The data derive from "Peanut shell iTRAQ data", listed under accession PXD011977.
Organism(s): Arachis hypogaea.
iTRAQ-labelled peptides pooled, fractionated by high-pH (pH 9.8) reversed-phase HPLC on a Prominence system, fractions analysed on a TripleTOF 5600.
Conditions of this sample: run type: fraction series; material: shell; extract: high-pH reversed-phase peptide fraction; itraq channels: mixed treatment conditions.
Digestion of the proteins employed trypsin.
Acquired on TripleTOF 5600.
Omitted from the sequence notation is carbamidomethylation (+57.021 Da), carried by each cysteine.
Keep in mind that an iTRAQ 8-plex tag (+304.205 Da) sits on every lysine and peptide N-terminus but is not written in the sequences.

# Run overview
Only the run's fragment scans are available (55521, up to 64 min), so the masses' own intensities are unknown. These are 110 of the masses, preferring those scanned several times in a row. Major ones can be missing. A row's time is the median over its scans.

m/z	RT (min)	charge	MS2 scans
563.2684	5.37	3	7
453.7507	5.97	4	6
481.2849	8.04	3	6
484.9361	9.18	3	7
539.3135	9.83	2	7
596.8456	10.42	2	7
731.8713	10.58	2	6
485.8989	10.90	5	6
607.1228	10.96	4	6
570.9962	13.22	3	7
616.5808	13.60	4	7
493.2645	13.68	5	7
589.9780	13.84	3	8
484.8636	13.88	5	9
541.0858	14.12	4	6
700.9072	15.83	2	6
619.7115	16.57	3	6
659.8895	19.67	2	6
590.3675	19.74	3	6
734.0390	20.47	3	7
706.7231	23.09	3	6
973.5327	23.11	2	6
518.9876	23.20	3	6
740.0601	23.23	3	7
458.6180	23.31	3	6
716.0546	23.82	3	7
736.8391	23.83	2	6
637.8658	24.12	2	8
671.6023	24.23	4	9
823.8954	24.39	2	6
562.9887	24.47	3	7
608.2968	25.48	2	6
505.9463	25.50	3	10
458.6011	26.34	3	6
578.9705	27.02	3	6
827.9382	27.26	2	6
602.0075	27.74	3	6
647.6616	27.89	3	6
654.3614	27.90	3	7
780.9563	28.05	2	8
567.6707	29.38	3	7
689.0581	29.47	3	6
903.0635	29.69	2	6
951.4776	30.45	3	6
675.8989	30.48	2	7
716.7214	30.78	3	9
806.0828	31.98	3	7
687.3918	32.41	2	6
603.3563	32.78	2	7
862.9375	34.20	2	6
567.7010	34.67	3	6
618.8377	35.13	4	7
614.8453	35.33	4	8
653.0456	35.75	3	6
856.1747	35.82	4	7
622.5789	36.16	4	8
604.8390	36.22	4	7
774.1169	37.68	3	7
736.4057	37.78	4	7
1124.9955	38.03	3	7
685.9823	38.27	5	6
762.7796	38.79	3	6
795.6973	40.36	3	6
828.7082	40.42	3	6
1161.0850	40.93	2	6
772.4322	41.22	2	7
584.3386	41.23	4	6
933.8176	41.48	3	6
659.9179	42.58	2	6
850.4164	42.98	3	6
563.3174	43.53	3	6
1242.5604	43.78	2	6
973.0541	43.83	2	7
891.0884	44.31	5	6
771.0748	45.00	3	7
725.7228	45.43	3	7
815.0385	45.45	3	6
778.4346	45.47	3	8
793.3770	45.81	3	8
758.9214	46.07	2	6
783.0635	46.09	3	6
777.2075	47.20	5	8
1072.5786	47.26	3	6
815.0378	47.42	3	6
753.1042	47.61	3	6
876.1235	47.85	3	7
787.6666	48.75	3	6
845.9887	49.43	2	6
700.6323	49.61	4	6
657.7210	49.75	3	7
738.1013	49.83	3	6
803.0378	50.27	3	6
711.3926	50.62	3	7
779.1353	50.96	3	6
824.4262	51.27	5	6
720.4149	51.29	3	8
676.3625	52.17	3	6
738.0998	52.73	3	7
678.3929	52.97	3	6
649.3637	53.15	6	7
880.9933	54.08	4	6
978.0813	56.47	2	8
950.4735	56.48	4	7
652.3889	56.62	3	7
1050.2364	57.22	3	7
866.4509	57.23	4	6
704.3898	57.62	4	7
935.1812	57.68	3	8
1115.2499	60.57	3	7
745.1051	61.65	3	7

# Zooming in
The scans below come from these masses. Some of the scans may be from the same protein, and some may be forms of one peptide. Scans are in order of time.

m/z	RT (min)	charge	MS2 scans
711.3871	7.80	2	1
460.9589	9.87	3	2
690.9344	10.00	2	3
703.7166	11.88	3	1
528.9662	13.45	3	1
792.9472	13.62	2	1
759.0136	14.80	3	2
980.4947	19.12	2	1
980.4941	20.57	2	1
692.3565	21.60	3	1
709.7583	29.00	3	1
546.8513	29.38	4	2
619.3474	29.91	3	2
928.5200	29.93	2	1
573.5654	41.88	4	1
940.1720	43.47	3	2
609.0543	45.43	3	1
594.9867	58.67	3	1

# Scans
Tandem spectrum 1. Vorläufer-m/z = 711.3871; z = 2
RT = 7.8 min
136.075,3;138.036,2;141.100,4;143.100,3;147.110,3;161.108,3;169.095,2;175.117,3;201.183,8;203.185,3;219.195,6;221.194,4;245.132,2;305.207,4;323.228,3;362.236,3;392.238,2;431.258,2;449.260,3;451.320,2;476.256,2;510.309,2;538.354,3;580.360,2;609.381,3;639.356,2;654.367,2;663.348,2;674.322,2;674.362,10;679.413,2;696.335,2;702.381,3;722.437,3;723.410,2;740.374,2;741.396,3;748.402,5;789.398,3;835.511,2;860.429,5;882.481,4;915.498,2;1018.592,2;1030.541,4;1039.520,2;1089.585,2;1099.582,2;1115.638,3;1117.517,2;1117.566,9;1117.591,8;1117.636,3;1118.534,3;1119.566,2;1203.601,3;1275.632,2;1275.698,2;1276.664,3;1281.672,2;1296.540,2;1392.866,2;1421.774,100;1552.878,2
ID: SGLADAQAAASR 0.90
Source protein: STI1 domain-containing protein (Ahy_B05g079063, A0A444Z8W1)
Labelled peaks: 175.117 = y1; 392.238 = b1; 431.258 = b2-H2O; 449.260 = b2; 674.362 = y7; 702.381 = p-H2O^2+; 748.402 = b5; 789.398 = y8; 860.429 = y9; 1030.541 = y11; 1089.585 = b9; 1421.774 = p

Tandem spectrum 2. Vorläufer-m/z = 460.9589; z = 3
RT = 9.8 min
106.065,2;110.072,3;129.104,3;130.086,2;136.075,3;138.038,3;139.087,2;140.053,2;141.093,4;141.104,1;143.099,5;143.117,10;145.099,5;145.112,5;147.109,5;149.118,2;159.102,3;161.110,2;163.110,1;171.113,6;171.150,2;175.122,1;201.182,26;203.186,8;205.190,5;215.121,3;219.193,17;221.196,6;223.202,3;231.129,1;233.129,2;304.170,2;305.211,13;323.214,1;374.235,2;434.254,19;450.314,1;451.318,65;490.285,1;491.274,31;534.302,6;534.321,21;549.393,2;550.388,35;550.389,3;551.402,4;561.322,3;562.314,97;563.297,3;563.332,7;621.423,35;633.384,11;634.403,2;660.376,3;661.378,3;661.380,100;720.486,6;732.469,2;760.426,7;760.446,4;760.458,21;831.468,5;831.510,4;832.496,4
ID: EGAVVAVK 0.99
Source protein: Cysteine proteinase (Ahy_A06g030910, A0A445CXS3)
Labelled peaks: 143.117 = internal-AV-CO; 171.113 = internal-AV; 305.211 = tag ion; 434.254 = b1; 451.318 = y1; 491.274 = b2; 534.321 = a3; 550.388 = y2; 562.314 = b3; 621.423 = y3; 633.384 = a4; 661.380 = b4; 720.486 = y4; 760.446 = b5

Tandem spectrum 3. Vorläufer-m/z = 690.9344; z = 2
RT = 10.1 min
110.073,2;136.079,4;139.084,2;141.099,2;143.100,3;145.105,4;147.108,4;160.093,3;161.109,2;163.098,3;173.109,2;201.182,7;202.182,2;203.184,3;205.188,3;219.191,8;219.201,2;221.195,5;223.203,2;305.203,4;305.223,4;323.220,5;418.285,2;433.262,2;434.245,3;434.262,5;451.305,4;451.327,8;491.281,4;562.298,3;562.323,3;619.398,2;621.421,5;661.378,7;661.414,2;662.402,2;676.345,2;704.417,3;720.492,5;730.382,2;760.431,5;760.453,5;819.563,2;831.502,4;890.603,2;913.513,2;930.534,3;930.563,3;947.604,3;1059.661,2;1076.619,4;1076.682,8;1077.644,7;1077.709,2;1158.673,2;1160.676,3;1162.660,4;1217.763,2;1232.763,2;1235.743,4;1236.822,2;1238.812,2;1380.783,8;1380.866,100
The same neutral mass as scan 2, at another charge and at about the same time. Recurring here: that scan's b1, b2, b3, b4, b5, y1, y3 and y4.
ID: EGAVVAVK 0.99
Source protein: Cysteine proteinase (Ahy_A06g030910, A0A445CXS3)
Labelled peaks: 434.262 = b1; 451.327 = y1; 491.281 = b2; 562.323 = b3; 621.421 = y3; 661.378 = b4; 720.492 = y4; 760.453 = b5; 819.563 = y5; 831.502 = b6; 890.603 = y6; 930.563 = b7; 947.604 = y7; 1380.866 = p

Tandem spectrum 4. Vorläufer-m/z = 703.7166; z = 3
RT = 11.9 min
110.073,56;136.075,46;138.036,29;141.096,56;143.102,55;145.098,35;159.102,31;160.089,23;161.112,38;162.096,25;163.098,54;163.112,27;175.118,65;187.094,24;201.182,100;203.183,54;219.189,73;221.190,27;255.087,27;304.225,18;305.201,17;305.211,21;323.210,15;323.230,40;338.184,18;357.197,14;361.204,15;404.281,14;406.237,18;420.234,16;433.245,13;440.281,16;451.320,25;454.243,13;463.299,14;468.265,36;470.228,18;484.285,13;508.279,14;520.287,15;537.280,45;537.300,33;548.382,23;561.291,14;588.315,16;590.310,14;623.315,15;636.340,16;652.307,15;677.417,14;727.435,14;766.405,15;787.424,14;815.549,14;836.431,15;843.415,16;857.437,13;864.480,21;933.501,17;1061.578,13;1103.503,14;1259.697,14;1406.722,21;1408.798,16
ID: no confident match

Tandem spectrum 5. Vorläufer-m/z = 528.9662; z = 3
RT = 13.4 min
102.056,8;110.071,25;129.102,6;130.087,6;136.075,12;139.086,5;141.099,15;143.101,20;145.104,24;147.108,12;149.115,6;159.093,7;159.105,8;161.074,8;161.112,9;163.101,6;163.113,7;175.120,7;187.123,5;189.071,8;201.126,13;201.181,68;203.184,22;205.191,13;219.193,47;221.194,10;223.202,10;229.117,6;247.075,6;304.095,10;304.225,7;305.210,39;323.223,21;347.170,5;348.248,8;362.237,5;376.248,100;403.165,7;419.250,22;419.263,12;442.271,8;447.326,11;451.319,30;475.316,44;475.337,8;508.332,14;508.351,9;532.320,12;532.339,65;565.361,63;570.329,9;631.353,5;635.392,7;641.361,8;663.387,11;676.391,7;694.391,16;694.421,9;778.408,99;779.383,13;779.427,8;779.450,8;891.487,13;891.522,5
ID: AVGMDLEGGK 0.99
Source protein: tyrosine--tRNA ligase (Ahy_A02g005636, A0A445E7G1)
Labelled peaks: 102.056 = immonium E; 229.117 = internal-DL; 247.075 = internal-MD; 304.095 = internal-GMD; 305.210 = tag ion; 376.248 = b1; 403.165 = internal-VGMD; 447.326 = a2; 451.319 = y1; 475.316 = b2; 508.332 = y2; 532.339 = b3; 565.361 = y3; 663.387 = b4; 676.391 = y4-H2O; 694.391 = y4; 778.408 = b5; 891.487 = b6

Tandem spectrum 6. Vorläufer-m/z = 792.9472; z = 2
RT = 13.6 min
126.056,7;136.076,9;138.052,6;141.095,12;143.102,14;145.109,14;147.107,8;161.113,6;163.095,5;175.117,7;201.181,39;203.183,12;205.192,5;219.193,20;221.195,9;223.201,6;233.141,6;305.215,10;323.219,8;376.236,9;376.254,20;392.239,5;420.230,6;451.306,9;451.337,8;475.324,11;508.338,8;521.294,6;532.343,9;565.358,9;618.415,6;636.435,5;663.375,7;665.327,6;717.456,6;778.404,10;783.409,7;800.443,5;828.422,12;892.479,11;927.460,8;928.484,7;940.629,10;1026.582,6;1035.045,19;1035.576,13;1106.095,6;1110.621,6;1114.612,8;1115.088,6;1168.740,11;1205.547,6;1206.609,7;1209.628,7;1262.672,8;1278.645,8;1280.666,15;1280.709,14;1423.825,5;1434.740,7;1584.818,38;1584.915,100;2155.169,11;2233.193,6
The same neutral mass as scan 5, in a different charge state and at about the same time. Recurring here: that scan's b1, b2, b3, b4, b5, y2 and y3.
ID: AVGMDLEGGK 0.90
Source protein: tyrosine--tRNA ligase (Ahy_A02g005636, A0A445E7G1)
Labelled peaks: 376.254 = b1; 475.324 = b2; 508.338 = y2; 532.343 = b3; 565.358 = y3; 663.375 = b4; 778.404 = b5; 1209.628 = y9

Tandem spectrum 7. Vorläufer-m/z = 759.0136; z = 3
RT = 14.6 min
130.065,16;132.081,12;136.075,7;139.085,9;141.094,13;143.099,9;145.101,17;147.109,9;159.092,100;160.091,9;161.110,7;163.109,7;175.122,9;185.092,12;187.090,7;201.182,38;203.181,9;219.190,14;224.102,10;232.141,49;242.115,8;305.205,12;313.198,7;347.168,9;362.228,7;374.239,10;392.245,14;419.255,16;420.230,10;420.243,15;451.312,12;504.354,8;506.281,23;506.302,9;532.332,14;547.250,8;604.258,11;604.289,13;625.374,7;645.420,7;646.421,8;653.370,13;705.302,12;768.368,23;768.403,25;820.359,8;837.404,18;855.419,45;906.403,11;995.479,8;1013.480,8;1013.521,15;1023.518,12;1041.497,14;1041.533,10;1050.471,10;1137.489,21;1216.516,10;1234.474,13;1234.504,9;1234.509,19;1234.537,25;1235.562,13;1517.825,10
ID: SNFDSWPSGSSNTGAEDGR 0.99
Source protein: a variant or close relative of HP domain-containing protein (Ahy_A03g015563, A0A445E0T2)
Labelled peaks: 159.092 = immonium W; 175.122 = y1; 185.092 = internal-PS; 224.102 = internal-PSG-H2O; 232.141 = y2; 242.115 = internal-PSG; 347.168 = y3; 392.245 = b1; 506.281 = b2; 547.250 = y5; 604.258 = y6; 705.302 = y7; 768.368 = b4; 837.404 = b5-H2O; 855.419 = b5; 906.403 = y9; 1041.497 = b6; 1137.489 = y12; 1216.516 = y13-H2O; 1234.537 = y13

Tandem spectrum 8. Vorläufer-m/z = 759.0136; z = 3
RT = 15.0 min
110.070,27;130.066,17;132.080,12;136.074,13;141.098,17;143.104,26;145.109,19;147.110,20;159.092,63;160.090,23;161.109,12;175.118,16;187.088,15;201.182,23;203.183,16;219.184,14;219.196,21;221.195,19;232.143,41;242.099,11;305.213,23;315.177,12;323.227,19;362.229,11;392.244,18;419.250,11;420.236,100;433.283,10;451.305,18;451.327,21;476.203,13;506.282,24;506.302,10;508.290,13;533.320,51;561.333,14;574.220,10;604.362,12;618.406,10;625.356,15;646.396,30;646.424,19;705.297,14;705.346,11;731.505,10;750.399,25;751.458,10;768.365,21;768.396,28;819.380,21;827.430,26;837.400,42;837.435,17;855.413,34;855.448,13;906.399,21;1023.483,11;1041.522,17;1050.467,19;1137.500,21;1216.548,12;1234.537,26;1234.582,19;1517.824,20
Same precursor as scan 7 and at about the same time. The peaks in common include that scan's b1, b2, b5, y1, y2, y9 and y13.
ID: SNFDSWPSGSSNTGAEDGR 0.99
Source protein: a variant or close relative of HP domain-containing protein (Ahy_A03g015563, A0A445E0T2)
Labelled peaks: 159.092 = immonium W; 175.118 = y1; 232.143 = y2; 305.213 = tag ion; 392.244 = b1; 476.203 = y4; 506.282 = b2; 625.356 = a3; 768.396 = b4; 837.400 = b5-H2O; 855.413 = b5; 906.399 = y9; 1023.483 = b6-H2O; 1234.537 = y13

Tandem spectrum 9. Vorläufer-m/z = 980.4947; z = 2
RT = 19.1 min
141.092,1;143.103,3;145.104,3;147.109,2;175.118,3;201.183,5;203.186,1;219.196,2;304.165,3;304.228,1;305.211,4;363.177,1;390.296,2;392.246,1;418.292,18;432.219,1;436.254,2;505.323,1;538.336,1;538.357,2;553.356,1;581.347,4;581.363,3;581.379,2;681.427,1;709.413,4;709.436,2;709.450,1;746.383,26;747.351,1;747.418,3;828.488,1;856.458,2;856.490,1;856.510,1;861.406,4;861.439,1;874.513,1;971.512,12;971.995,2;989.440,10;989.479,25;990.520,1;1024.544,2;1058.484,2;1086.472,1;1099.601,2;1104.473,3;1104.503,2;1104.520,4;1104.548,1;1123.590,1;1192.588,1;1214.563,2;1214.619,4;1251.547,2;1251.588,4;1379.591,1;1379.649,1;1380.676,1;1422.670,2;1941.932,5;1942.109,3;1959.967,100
ID: IYQFN(+0.98)GAN(+0.98)SNIQER 0.98
Source protein: HP domain-containing protein (Ahy_A03g015563, A0A445E0T2)
Labelled peaks: 175.118 = y1; 304.165 = y2; 305.211 = tag ion; 390.296 = a1; 418.292 = b1; 432.219 = y3; 553.356 = a2; 581.363 = b2; 681.427 = a3; 709.413 = b3; 746.383 = y6; 828.488 = a4; 856.490 = b4; 861.406 = y7; 971.512 = b5; 971.995 = p-NH3^2+; 989.479 = y9; 1086.472 = y10-H2O; 1104.503 = y10; 1214.619 = b8; 1251.547 = y11; 1959.967 = p

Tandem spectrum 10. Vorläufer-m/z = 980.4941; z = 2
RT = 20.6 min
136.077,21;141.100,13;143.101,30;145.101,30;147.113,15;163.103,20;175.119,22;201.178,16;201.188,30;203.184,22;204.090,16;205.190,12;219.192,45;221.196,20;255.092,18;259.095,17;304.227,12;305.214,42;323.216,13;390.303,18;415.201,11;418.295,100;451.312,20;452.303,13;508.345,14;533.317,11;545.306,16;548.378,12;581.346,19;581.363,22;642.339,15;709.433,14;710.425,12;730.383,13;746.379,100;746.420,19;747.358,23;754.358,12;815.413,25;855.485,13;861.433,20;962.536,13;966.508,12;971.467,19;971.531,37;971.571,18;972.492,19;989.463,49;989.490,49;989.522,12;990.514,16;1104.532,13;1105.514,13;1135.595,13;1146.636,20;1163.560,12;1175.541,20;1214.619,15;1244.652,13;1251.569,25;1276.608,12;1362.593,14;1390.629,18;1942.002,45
The same precursor as scan 9. Recurring here: scan 9's b1, b2, b5, b8, y1, y6, y9 and y11.
ID: IYQFN(+0.98)GAN(+0.98)SNIQER 0.98
Source protein: HP domain-containing protein (Ahy_A03g015563, A0A445E0T2)
Labelled peaks: 136.077 = immonium Y; 175.119 = y1; 305.214 = tag ion; 390.303 = a1; 415.201 = y3-NH3; 418.295 = b1; 545.306 = y4; 581.363 = b2; 746.379 = y6; 971.467 = p-H2O^2+; 971.531 = b5; 989.463 = y9; 1214.619 = b8; 1251.569 = y11; 1362.593 = y12-NH3

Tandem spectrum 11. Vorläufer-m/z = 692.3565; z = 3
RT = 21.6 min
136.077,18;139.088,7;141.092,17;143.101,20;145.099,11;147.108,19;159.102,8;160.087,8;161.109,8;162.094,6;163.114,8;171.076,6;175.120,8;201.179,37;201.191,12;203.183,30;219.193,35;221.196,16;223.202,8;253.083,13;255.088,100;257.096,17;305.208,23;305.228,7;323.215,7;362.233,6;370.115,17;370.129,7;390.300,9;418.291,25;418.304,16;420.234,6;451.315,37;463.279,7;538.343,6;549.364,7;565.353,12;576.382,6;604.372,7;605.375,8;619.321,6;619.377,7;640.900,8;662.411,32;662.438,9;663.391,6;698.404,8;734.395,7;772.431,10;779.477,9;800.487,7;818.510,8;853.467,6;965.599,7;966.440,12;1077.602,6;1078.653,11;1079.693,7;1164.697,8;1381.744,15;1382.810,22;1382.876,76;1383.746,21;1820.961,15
ID: unknown

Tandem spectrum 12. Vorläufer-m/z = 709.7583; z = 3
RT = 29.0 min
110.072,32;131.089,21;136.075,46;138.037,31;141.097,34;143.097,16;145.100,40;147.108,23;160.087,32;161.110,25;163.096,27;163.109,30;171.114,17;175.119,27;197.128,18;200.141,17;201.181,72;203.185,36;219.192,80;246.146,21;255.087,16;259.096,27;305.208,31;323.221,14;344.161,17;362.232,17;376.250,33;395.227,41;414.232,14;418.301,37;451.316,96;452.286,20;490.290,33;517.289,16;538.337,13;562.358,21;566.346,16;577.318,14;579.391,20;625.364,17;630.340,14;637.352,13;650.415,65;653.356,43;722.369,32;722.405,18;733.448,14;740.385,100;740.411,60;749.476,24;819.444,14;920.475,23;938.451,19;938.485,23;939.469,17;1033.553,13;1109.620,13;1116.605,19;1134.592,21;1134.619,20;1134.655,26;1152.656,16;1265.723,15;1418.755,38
ID: ANYSPTITLIVAQK 0.99
Source protein: Protein argonaute (Ahy_B04g070511, A0A444ZHF6)
Labelled peaks: 136.075 = immonium Y; 376.250 = b1; 451.316 = y1; 490.290 = b2; 562.358 = y2-NH3; 625.364 = a3; 650.415 = y3; 653.356 = b3; 722.369 = b4-H2O; 740.385 = b4; 749.476 = y4; 920.475 = b6-H2O; 938.485 = b6; 1033.553 = b7-H2O; 1134.619 = b8-H2O; 1265.723 = b9

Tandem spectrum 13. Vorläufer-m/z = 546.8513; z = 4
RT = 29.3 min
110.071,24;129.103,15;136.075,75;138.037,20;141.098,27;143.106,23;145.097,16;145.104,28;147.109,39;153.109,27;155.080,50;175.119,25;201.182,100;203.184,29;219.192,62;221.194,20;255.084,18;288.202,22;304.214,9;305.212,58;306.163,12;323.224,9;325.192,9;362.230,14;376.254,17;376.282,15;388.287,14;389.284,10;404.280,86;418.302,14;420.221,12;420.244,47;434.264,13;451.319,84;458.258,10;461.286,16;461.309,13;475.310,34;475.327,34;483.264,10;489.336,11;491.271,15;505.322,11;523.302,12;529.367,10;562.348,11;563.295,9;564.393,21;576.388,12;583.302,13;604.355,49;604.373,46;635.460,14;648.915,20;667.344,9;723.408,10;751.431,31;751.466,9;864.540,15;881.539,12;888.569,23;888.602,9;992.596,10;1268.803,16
ID: VAEFLKPGVALK 0.99
Source protein: a variant or close relative of HP domain-containing protein (Ahy_A03g015563, A0A445E0T2)
Labelled peaks: 305.212 = tag ion; 376.282 = a1; 404.280 = b1; 451.319 = y1; 475.310 = b2; 564.393 = y2; 604.355 = b3; 648.915 = b6^2+; 751.431 = b4; 888.569 = y6

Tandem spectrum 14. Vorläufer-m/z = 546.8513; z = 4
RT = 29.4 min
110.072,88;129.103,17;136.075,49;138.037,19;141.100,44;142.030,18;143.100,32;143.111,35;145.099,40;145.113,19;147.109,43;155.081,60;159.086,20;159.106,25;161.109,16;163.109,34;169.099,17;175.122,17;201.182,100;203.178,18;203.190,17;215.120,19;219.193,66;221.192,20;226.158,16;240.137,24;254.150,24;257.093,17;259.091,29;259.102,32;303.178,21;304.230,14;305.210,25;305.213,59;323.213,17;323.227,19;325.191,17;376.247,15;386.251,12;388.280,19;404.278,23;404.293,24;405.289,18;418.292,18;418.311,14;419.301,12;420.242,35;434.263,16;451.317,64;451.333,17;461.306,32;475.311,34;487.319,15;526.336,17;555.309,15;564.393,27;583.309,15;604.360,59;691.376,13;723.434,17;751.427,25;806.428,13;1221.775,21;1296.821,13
The same precursor as scan 13 and at about the same time. Recurring here: that scan's b1, b2, b3, b4, y1 and y2.
ID: VAEFLKPGVALK 0.90
Source protein: a variant or close relative of HP domain-containing protein (Ahy_A03g015563, A0A445E0T2)
Labelled peaks: 305.213 = tag ion; 404.278 = b1; 451.317 = y1; 475.311 = b2; 564.393 = y2; 604.360 = b3; 723.434 = a4; 751.427 = b4; 1296.821 = b6

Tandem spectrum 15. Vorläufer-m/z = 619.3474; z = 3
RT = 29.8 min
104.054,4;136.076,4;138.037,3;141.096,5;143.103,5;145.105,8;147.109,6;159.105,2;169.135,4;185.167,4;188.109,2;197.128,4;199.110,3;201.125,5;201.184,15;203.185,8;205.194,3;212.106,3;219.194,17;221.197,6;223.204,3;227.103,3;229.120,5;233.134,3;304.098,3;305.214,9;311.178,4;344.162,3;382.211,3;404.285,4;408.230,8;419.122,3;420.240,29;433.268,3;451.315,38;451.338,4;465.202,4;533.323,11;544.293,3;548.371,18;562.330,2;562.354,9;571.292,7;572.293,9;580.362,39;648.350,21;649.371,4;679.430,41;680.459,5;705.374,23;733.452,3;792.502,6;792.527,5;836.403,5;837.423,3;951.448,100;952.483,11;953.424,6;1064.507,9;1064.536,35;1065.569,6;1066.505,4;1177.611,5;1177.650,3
ID: DIDGMDLIVEK 0.99
Source protein: PROP1-like PPR domain-containing protein (Ahy_A06g026902, A0A445CM17)
Labelled peaks: 104.054 = immonium M; 201.125 = internal-ID-CO; 229.120 = internal-ID; 304.098 = internal-DGM; 305.214 = tag ion; 419.122 = internal-DGMD; 420.240 = b1; 451.315 = y1; 533.323 = b2; 562.354 = y2-H2O; 580.362 = y2; 648.350 = b3; 679.430 = y3; 705.374 = b4; 792.502 = y4; 836.403 = b5; 951.448 = b6; 1064.536 = b7; 1177.611 = b8

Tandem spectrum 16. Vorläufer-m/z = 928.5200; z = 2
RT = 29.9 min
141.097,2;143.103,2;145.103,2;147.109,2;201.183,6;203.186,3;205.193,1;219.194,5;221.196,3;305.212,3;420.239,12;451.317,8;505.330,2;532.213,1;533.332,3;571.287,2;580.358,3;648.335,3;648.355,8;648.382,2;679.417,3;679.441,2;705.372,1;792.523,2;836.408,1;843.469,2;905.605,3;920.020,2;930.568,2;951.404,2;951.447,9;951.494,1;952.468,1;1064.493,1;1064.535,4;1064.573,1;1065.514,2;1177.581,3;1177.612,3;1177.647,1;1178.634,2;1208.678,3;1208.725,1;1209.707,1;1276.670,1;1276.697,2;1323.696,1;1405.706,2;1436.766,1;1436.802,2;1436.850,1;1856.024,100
The same neutral mass as scan 15, at another charge and at about the same time. The peaks in common include scan 15's b4, b5, b6, b7, b8, y1, y2 and y3.
ID: DIDGMDLIVEK 0.99
Source protein: PROP1-like PPR domain-containing protein (Ahy_A06g026902, A0A445CM17)
Labelled peaks: 305.212 = tag ion; 420.239 = b1; 451.317 = y1; 505.330 = a2; 533.332 = b2; 580.358 = y2; 648.355 = b3; 679.441 = y3; 705.372 = b4; 792.523 = y4; 836.408 = b5; 905.605 = y5; 920.020 = p-NH3^2+; 951.447 = b6; 1064.535 = b7; 1177.612 = b8; 1208.678 = y8; 1276.670 = b9; 1323.696 = y9; 1405.706 = b10; 1436.802 = y10; 1856.024 = p

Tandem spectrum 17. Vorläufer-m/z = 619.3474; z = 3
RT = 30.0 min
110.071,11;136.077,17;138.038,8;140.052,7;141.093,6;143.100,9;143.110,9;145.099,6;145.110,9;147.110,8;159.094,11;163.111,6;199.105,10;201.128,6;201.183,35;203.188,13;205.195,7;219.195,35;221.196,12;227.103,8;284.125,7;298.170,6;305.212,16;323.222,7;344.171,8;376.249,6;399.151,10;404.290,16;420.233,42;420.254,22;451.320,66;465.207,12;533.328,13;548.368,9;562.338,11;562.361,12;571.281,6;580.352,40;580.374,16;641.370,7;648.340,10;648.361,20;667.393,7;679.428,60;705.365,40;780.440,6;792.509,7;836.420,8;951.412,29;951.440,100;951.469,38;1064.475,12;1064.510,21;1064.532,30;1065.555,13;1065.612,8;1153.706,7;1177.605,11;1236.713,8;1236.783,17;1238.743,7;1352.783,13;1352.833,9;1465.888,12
Same precursor as scan 15 and at about the same time. Shared peaks include that scan's b5, b6, b7, b8, y1, y2, y3 and y4.
ID: DIDGMDLIVEK 0.99
Source protein: PROP1-like PPR domain-containing protein (Ahy_A06g026902, A0A445CM17)
Labelled peaks: 305.212 = tag ion; 420.233 = b1; 451.320 = y1; 533.328 = b2; 562.361 = y2-H2O; 580.352 = y2; 648.361 = b3; 679.428 = y3; 705.365 = b4; 792.509 = y4; 836.420 = b5; 951.440 = b6; 1064.532 = b7; 1177.605 = b8

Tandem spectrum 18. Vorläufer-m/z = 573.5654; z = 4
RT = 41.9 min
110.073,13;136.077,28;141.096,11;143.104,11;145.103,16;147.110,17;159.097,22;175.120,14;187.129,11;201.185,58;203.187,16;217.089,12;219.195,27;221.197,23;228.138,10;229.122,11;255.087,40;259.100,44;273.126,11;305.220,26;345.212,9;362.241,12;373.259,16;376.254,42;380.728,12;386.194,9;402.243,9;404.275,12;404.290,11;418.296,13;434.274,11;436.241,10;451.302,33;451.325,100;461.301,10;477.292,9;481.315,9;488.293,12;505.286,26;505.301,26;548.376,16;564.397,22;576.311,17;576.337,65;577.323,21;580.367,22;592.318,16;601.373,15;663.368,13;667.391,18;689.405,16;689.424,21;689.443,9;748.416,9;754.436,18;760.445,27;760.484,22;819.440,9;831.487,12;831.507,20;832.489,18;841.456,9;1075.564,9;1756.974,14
ID: AEALAALNSAFSSSSEK 0.99
Source protein: HP domain-containing protein (Ahy_A03g015563, A0A445E0T2)
Labelled peaks: 376.254 = b1; 451.325 = y1; 477.292 = a2; 505.286 = b2; 576.337 = b3; 580.367 = y2; 667.391 = y3; 689.405 = b4; 754.436 = y4; 760.445 = b5; 831.487 = b6; 841.456 = y5; 1075.564 = y7

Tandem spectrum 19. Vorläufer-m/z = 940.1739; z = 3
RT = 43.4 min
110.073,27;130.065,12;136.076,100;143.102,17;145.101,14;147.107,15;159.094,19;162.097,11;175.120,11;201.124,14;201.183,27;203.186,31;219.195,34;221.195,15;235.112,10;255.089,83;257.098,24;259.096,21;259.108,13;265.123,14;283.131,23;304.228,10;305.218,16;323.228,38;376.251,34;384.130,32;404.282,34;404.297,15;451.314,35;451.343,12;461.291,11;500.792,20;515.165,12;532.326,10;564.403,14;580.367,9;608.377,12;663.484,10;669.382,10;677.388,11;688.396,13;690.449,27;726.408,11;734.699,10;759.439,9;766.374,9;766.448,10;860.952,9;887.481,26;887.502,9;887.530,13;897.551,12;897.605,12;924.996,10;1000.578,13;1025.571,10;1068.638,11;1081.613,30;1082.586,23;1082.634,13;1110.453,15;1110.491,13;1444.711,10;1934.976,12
ID: APSQAQIMLESYIPAYN(+0.98)ANK 0.30 or APSQAQIMLESYIPAYNANK isolated at M+1 0.25 or APSQAQIMLESYIPAYNAN(+0.98)K 0.20
Either deamidation, or the instrument picked a heavier isotope.
Source protein: Mitochondrial import inner membrane translocase subunit Tim21 (Ahy_B09g097410, A0A444XPJ1), if the peptide is right
Labelled peaks, assuming the first: 136.076 = immonium Y; 376.251 = b1; 451.314 = y1; 688.396 = b4; 759.439 = b5; 887.481 = b6; 1000.578 = b7; 1082.586 = y7

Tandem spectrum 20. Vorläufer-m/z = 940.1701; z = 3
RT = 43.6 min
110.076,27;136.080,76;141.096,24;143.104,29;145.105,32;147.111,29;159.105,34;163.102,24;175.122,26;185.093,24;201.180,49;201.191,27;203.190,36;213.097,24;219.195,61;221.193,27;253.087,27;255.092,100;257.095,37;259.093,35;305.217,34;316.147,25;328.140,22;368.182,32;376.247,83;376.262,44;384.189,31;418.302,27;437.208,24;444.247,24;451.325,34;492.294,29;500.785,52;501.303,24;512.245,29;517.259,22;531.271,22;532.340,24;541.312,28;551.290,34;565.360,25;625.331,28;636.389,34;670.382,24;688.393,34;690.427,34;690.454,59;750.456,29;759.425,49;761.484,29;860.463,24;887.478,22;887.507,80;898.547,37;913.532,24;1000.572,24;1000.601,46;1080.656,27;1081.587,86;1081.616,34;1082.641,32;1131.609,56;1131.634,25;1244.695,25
ID: APSQAQIMLESYIPAYNANK isolated at M+1 0.95
Source protein: Mitochondrial import inner membrane translocase subunit Tim21 (Ahy_B09g097410, A0A444XPJ1)
Labelled peaks: 376.247 = b1; 384.189 = internal-PSQA; 451.325 = y1; 512.245 = internal-PSQAQ; 532.340 = a3; 565.360 = y2; 625.331 = internal-PSQAQI; 636.389 = y3; 670.382 = b4-H2O; 688.393 = b4; 759.425 = b5; 887.478 = b6; 1000.572 = b7; 1081.587 = y7; 1131.609 = b8; 1244.695 = b9

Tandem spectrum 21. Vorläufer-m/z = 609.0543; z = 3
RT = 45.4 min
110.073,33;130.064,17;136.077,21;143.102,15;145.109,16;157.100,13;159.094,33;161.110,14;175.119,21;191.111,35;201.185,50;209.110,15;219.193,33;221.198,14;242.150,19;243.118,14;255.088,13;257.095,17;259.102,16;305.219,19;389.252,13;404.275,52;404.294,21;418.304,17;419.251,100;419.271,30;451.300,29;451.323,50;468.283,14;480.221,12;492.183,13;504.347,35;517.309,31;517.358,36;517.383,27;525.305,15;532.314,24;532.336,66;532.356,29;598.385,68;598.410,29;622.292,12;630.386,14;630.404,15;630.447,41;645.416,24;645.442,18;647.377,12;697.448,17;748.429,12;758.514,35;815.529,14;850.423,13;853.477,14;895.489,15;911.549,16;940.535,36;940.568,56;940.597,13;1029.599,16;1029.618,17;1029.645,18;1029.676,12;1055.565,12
ID: VILQGVDVVFK 0.99
Source protein: Protein argonaute (Ahy_B04g070511, A0A444ZHF6)
Labelled peaks: 404.275 = b1; 451.323 = y1; 517.358 = b2; 598.385 = y2; 630.447 = b3; 697.448 = y3; 758.514 = b4; 815.529 = b5; 911.549 = y5; 1029.618 = b7

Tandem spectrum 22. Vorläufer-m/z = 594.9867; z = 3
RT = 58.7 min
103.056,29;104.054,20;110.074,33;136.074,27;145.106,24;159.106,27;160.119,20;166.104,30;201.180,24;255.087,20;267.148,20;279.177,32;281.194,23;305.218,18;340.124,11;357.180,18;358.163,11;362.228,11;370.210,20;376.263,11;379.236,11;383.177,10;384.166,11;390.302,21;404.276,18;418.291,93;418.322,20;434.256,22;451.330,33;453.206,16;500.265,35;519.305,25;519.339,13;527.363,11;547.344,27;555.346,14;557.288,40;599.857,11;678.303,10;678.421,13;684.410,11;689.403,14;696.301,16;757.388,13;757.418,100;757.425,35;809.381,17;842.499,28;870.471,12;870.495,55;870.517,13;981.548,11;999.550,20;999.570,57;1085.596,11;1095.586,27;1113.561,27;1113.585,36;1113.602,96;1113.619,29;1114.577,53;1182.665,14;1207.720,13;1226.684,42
ID: LHSDLENIMFFI 0.99
Source protein: Protein argonaute (Ahy_B04g070511, A0A444ZHF6)
Labelled peaks: 104.054 = immonium M; 110.074 = immonium H; 340.124 = internal-HSD; 358.163 = internal-DLE; 370.210 = b4-H2O^2+; 390.302 = a1; 418.291 = b1; 453.206 = internal-HSDL; 500.265 = b6^2+; 527.363 = a2; 555.346 = b2; 557.288 = y4; 757.418 = b4; 842.499 = a5; 870.495 = b5; 981.548 = b6-H2O; 999.550 = b6; 1085.596 = a7; 1095.586 = b7-H2O; 1113.585 = b7; 1226.684 = b8

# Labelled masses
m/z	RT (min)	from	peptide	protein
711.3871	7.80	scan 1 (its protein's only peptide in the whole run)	SGLADAQAAASR	STI1 domain-containing protein (A0A444Z8W1) (rests on one peptide)
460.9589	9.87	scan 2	EGAVVAVK	Cysteine proteinase (A0A445CXS3)
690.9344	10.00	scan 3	EGAVVAVK	Cysteine proteinase (A0A445CXS3)
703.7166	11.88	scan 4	unknown	-
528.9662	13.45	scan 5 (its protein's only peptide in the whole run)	AVGMDLEGGK	tyrosine--tRNA ligase (A0A445E7G1) (rests on one peptide)
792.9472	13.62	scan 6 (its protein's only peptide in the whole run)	AVGMDLEGGK	tyrosine--tRNA ligase (A0A445E7G1) (rests on one peptide)
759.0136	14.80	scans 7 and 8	SNFDSWPSGSSNTGAEDGR	a variant or close relative of HP domain-containing protein (A0A445E0T2)
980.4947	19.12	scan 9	IYQFN(+0.98)GAN(+0.98)SNIQER	HP domain-containing protein (A0A445E0T2)
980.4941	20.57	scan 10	IYQFN(+0.98)GAN(+0.98)SNIQER	HP domain-containing protein (A0A445E0T2)
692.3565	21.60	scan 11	unknown	-
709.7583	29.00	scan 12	ANYSPTITLIVAQK	Protein argonaute (A0A444ZHF6)
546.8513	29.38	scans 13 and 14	VAEFLKPGVALK	a variant or close relative of HP domain-containing protein (A0A445E0T2)
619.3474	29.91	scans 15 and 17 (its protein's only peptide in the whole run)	DIDGMDLIVEK	PROP1-like PPR domain-containing protein (A0A445CM17) (rests on one peptide)
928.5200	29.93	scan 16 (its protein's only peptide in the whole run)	DIDGMDLIVEK	PROP1-like PPR domain-containing protein (A0A445CM17) (rests on one peptide)
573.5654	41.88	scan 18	AEALAALNSAFSSSSEK	HP domain-containing protein (A0A445E0T2)
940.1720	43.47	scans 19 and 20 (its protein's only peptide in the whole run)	APSQAQIMLESYIPAYNANK isolated at M+1	Mitochondrial import inner membrane translocase subunit Tim21 (A0A444XPJ1) (rests on one peptide)
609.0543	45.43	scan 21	VILQGVDVVFK	Protein argonaute (A0A444ZHF6)
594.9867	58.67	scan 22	LHSDLENIMFFI	Protein argonaute (A0A444ZHF6)

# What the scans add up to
- Scans 7, 8, 9, 10, 13, 14 and 18: 4 peptides of HP domain-containing protein (Ahy_A03g015563, A0A445E0T2) or of its close relatives.
- Scans 12, 21 and 22: 3 peptides of Protein argonaute (Ahy_B04g070511, A0A444ZHF6). These scans cover residues 264-274, 811-824 and 973-984 of its 984 residues.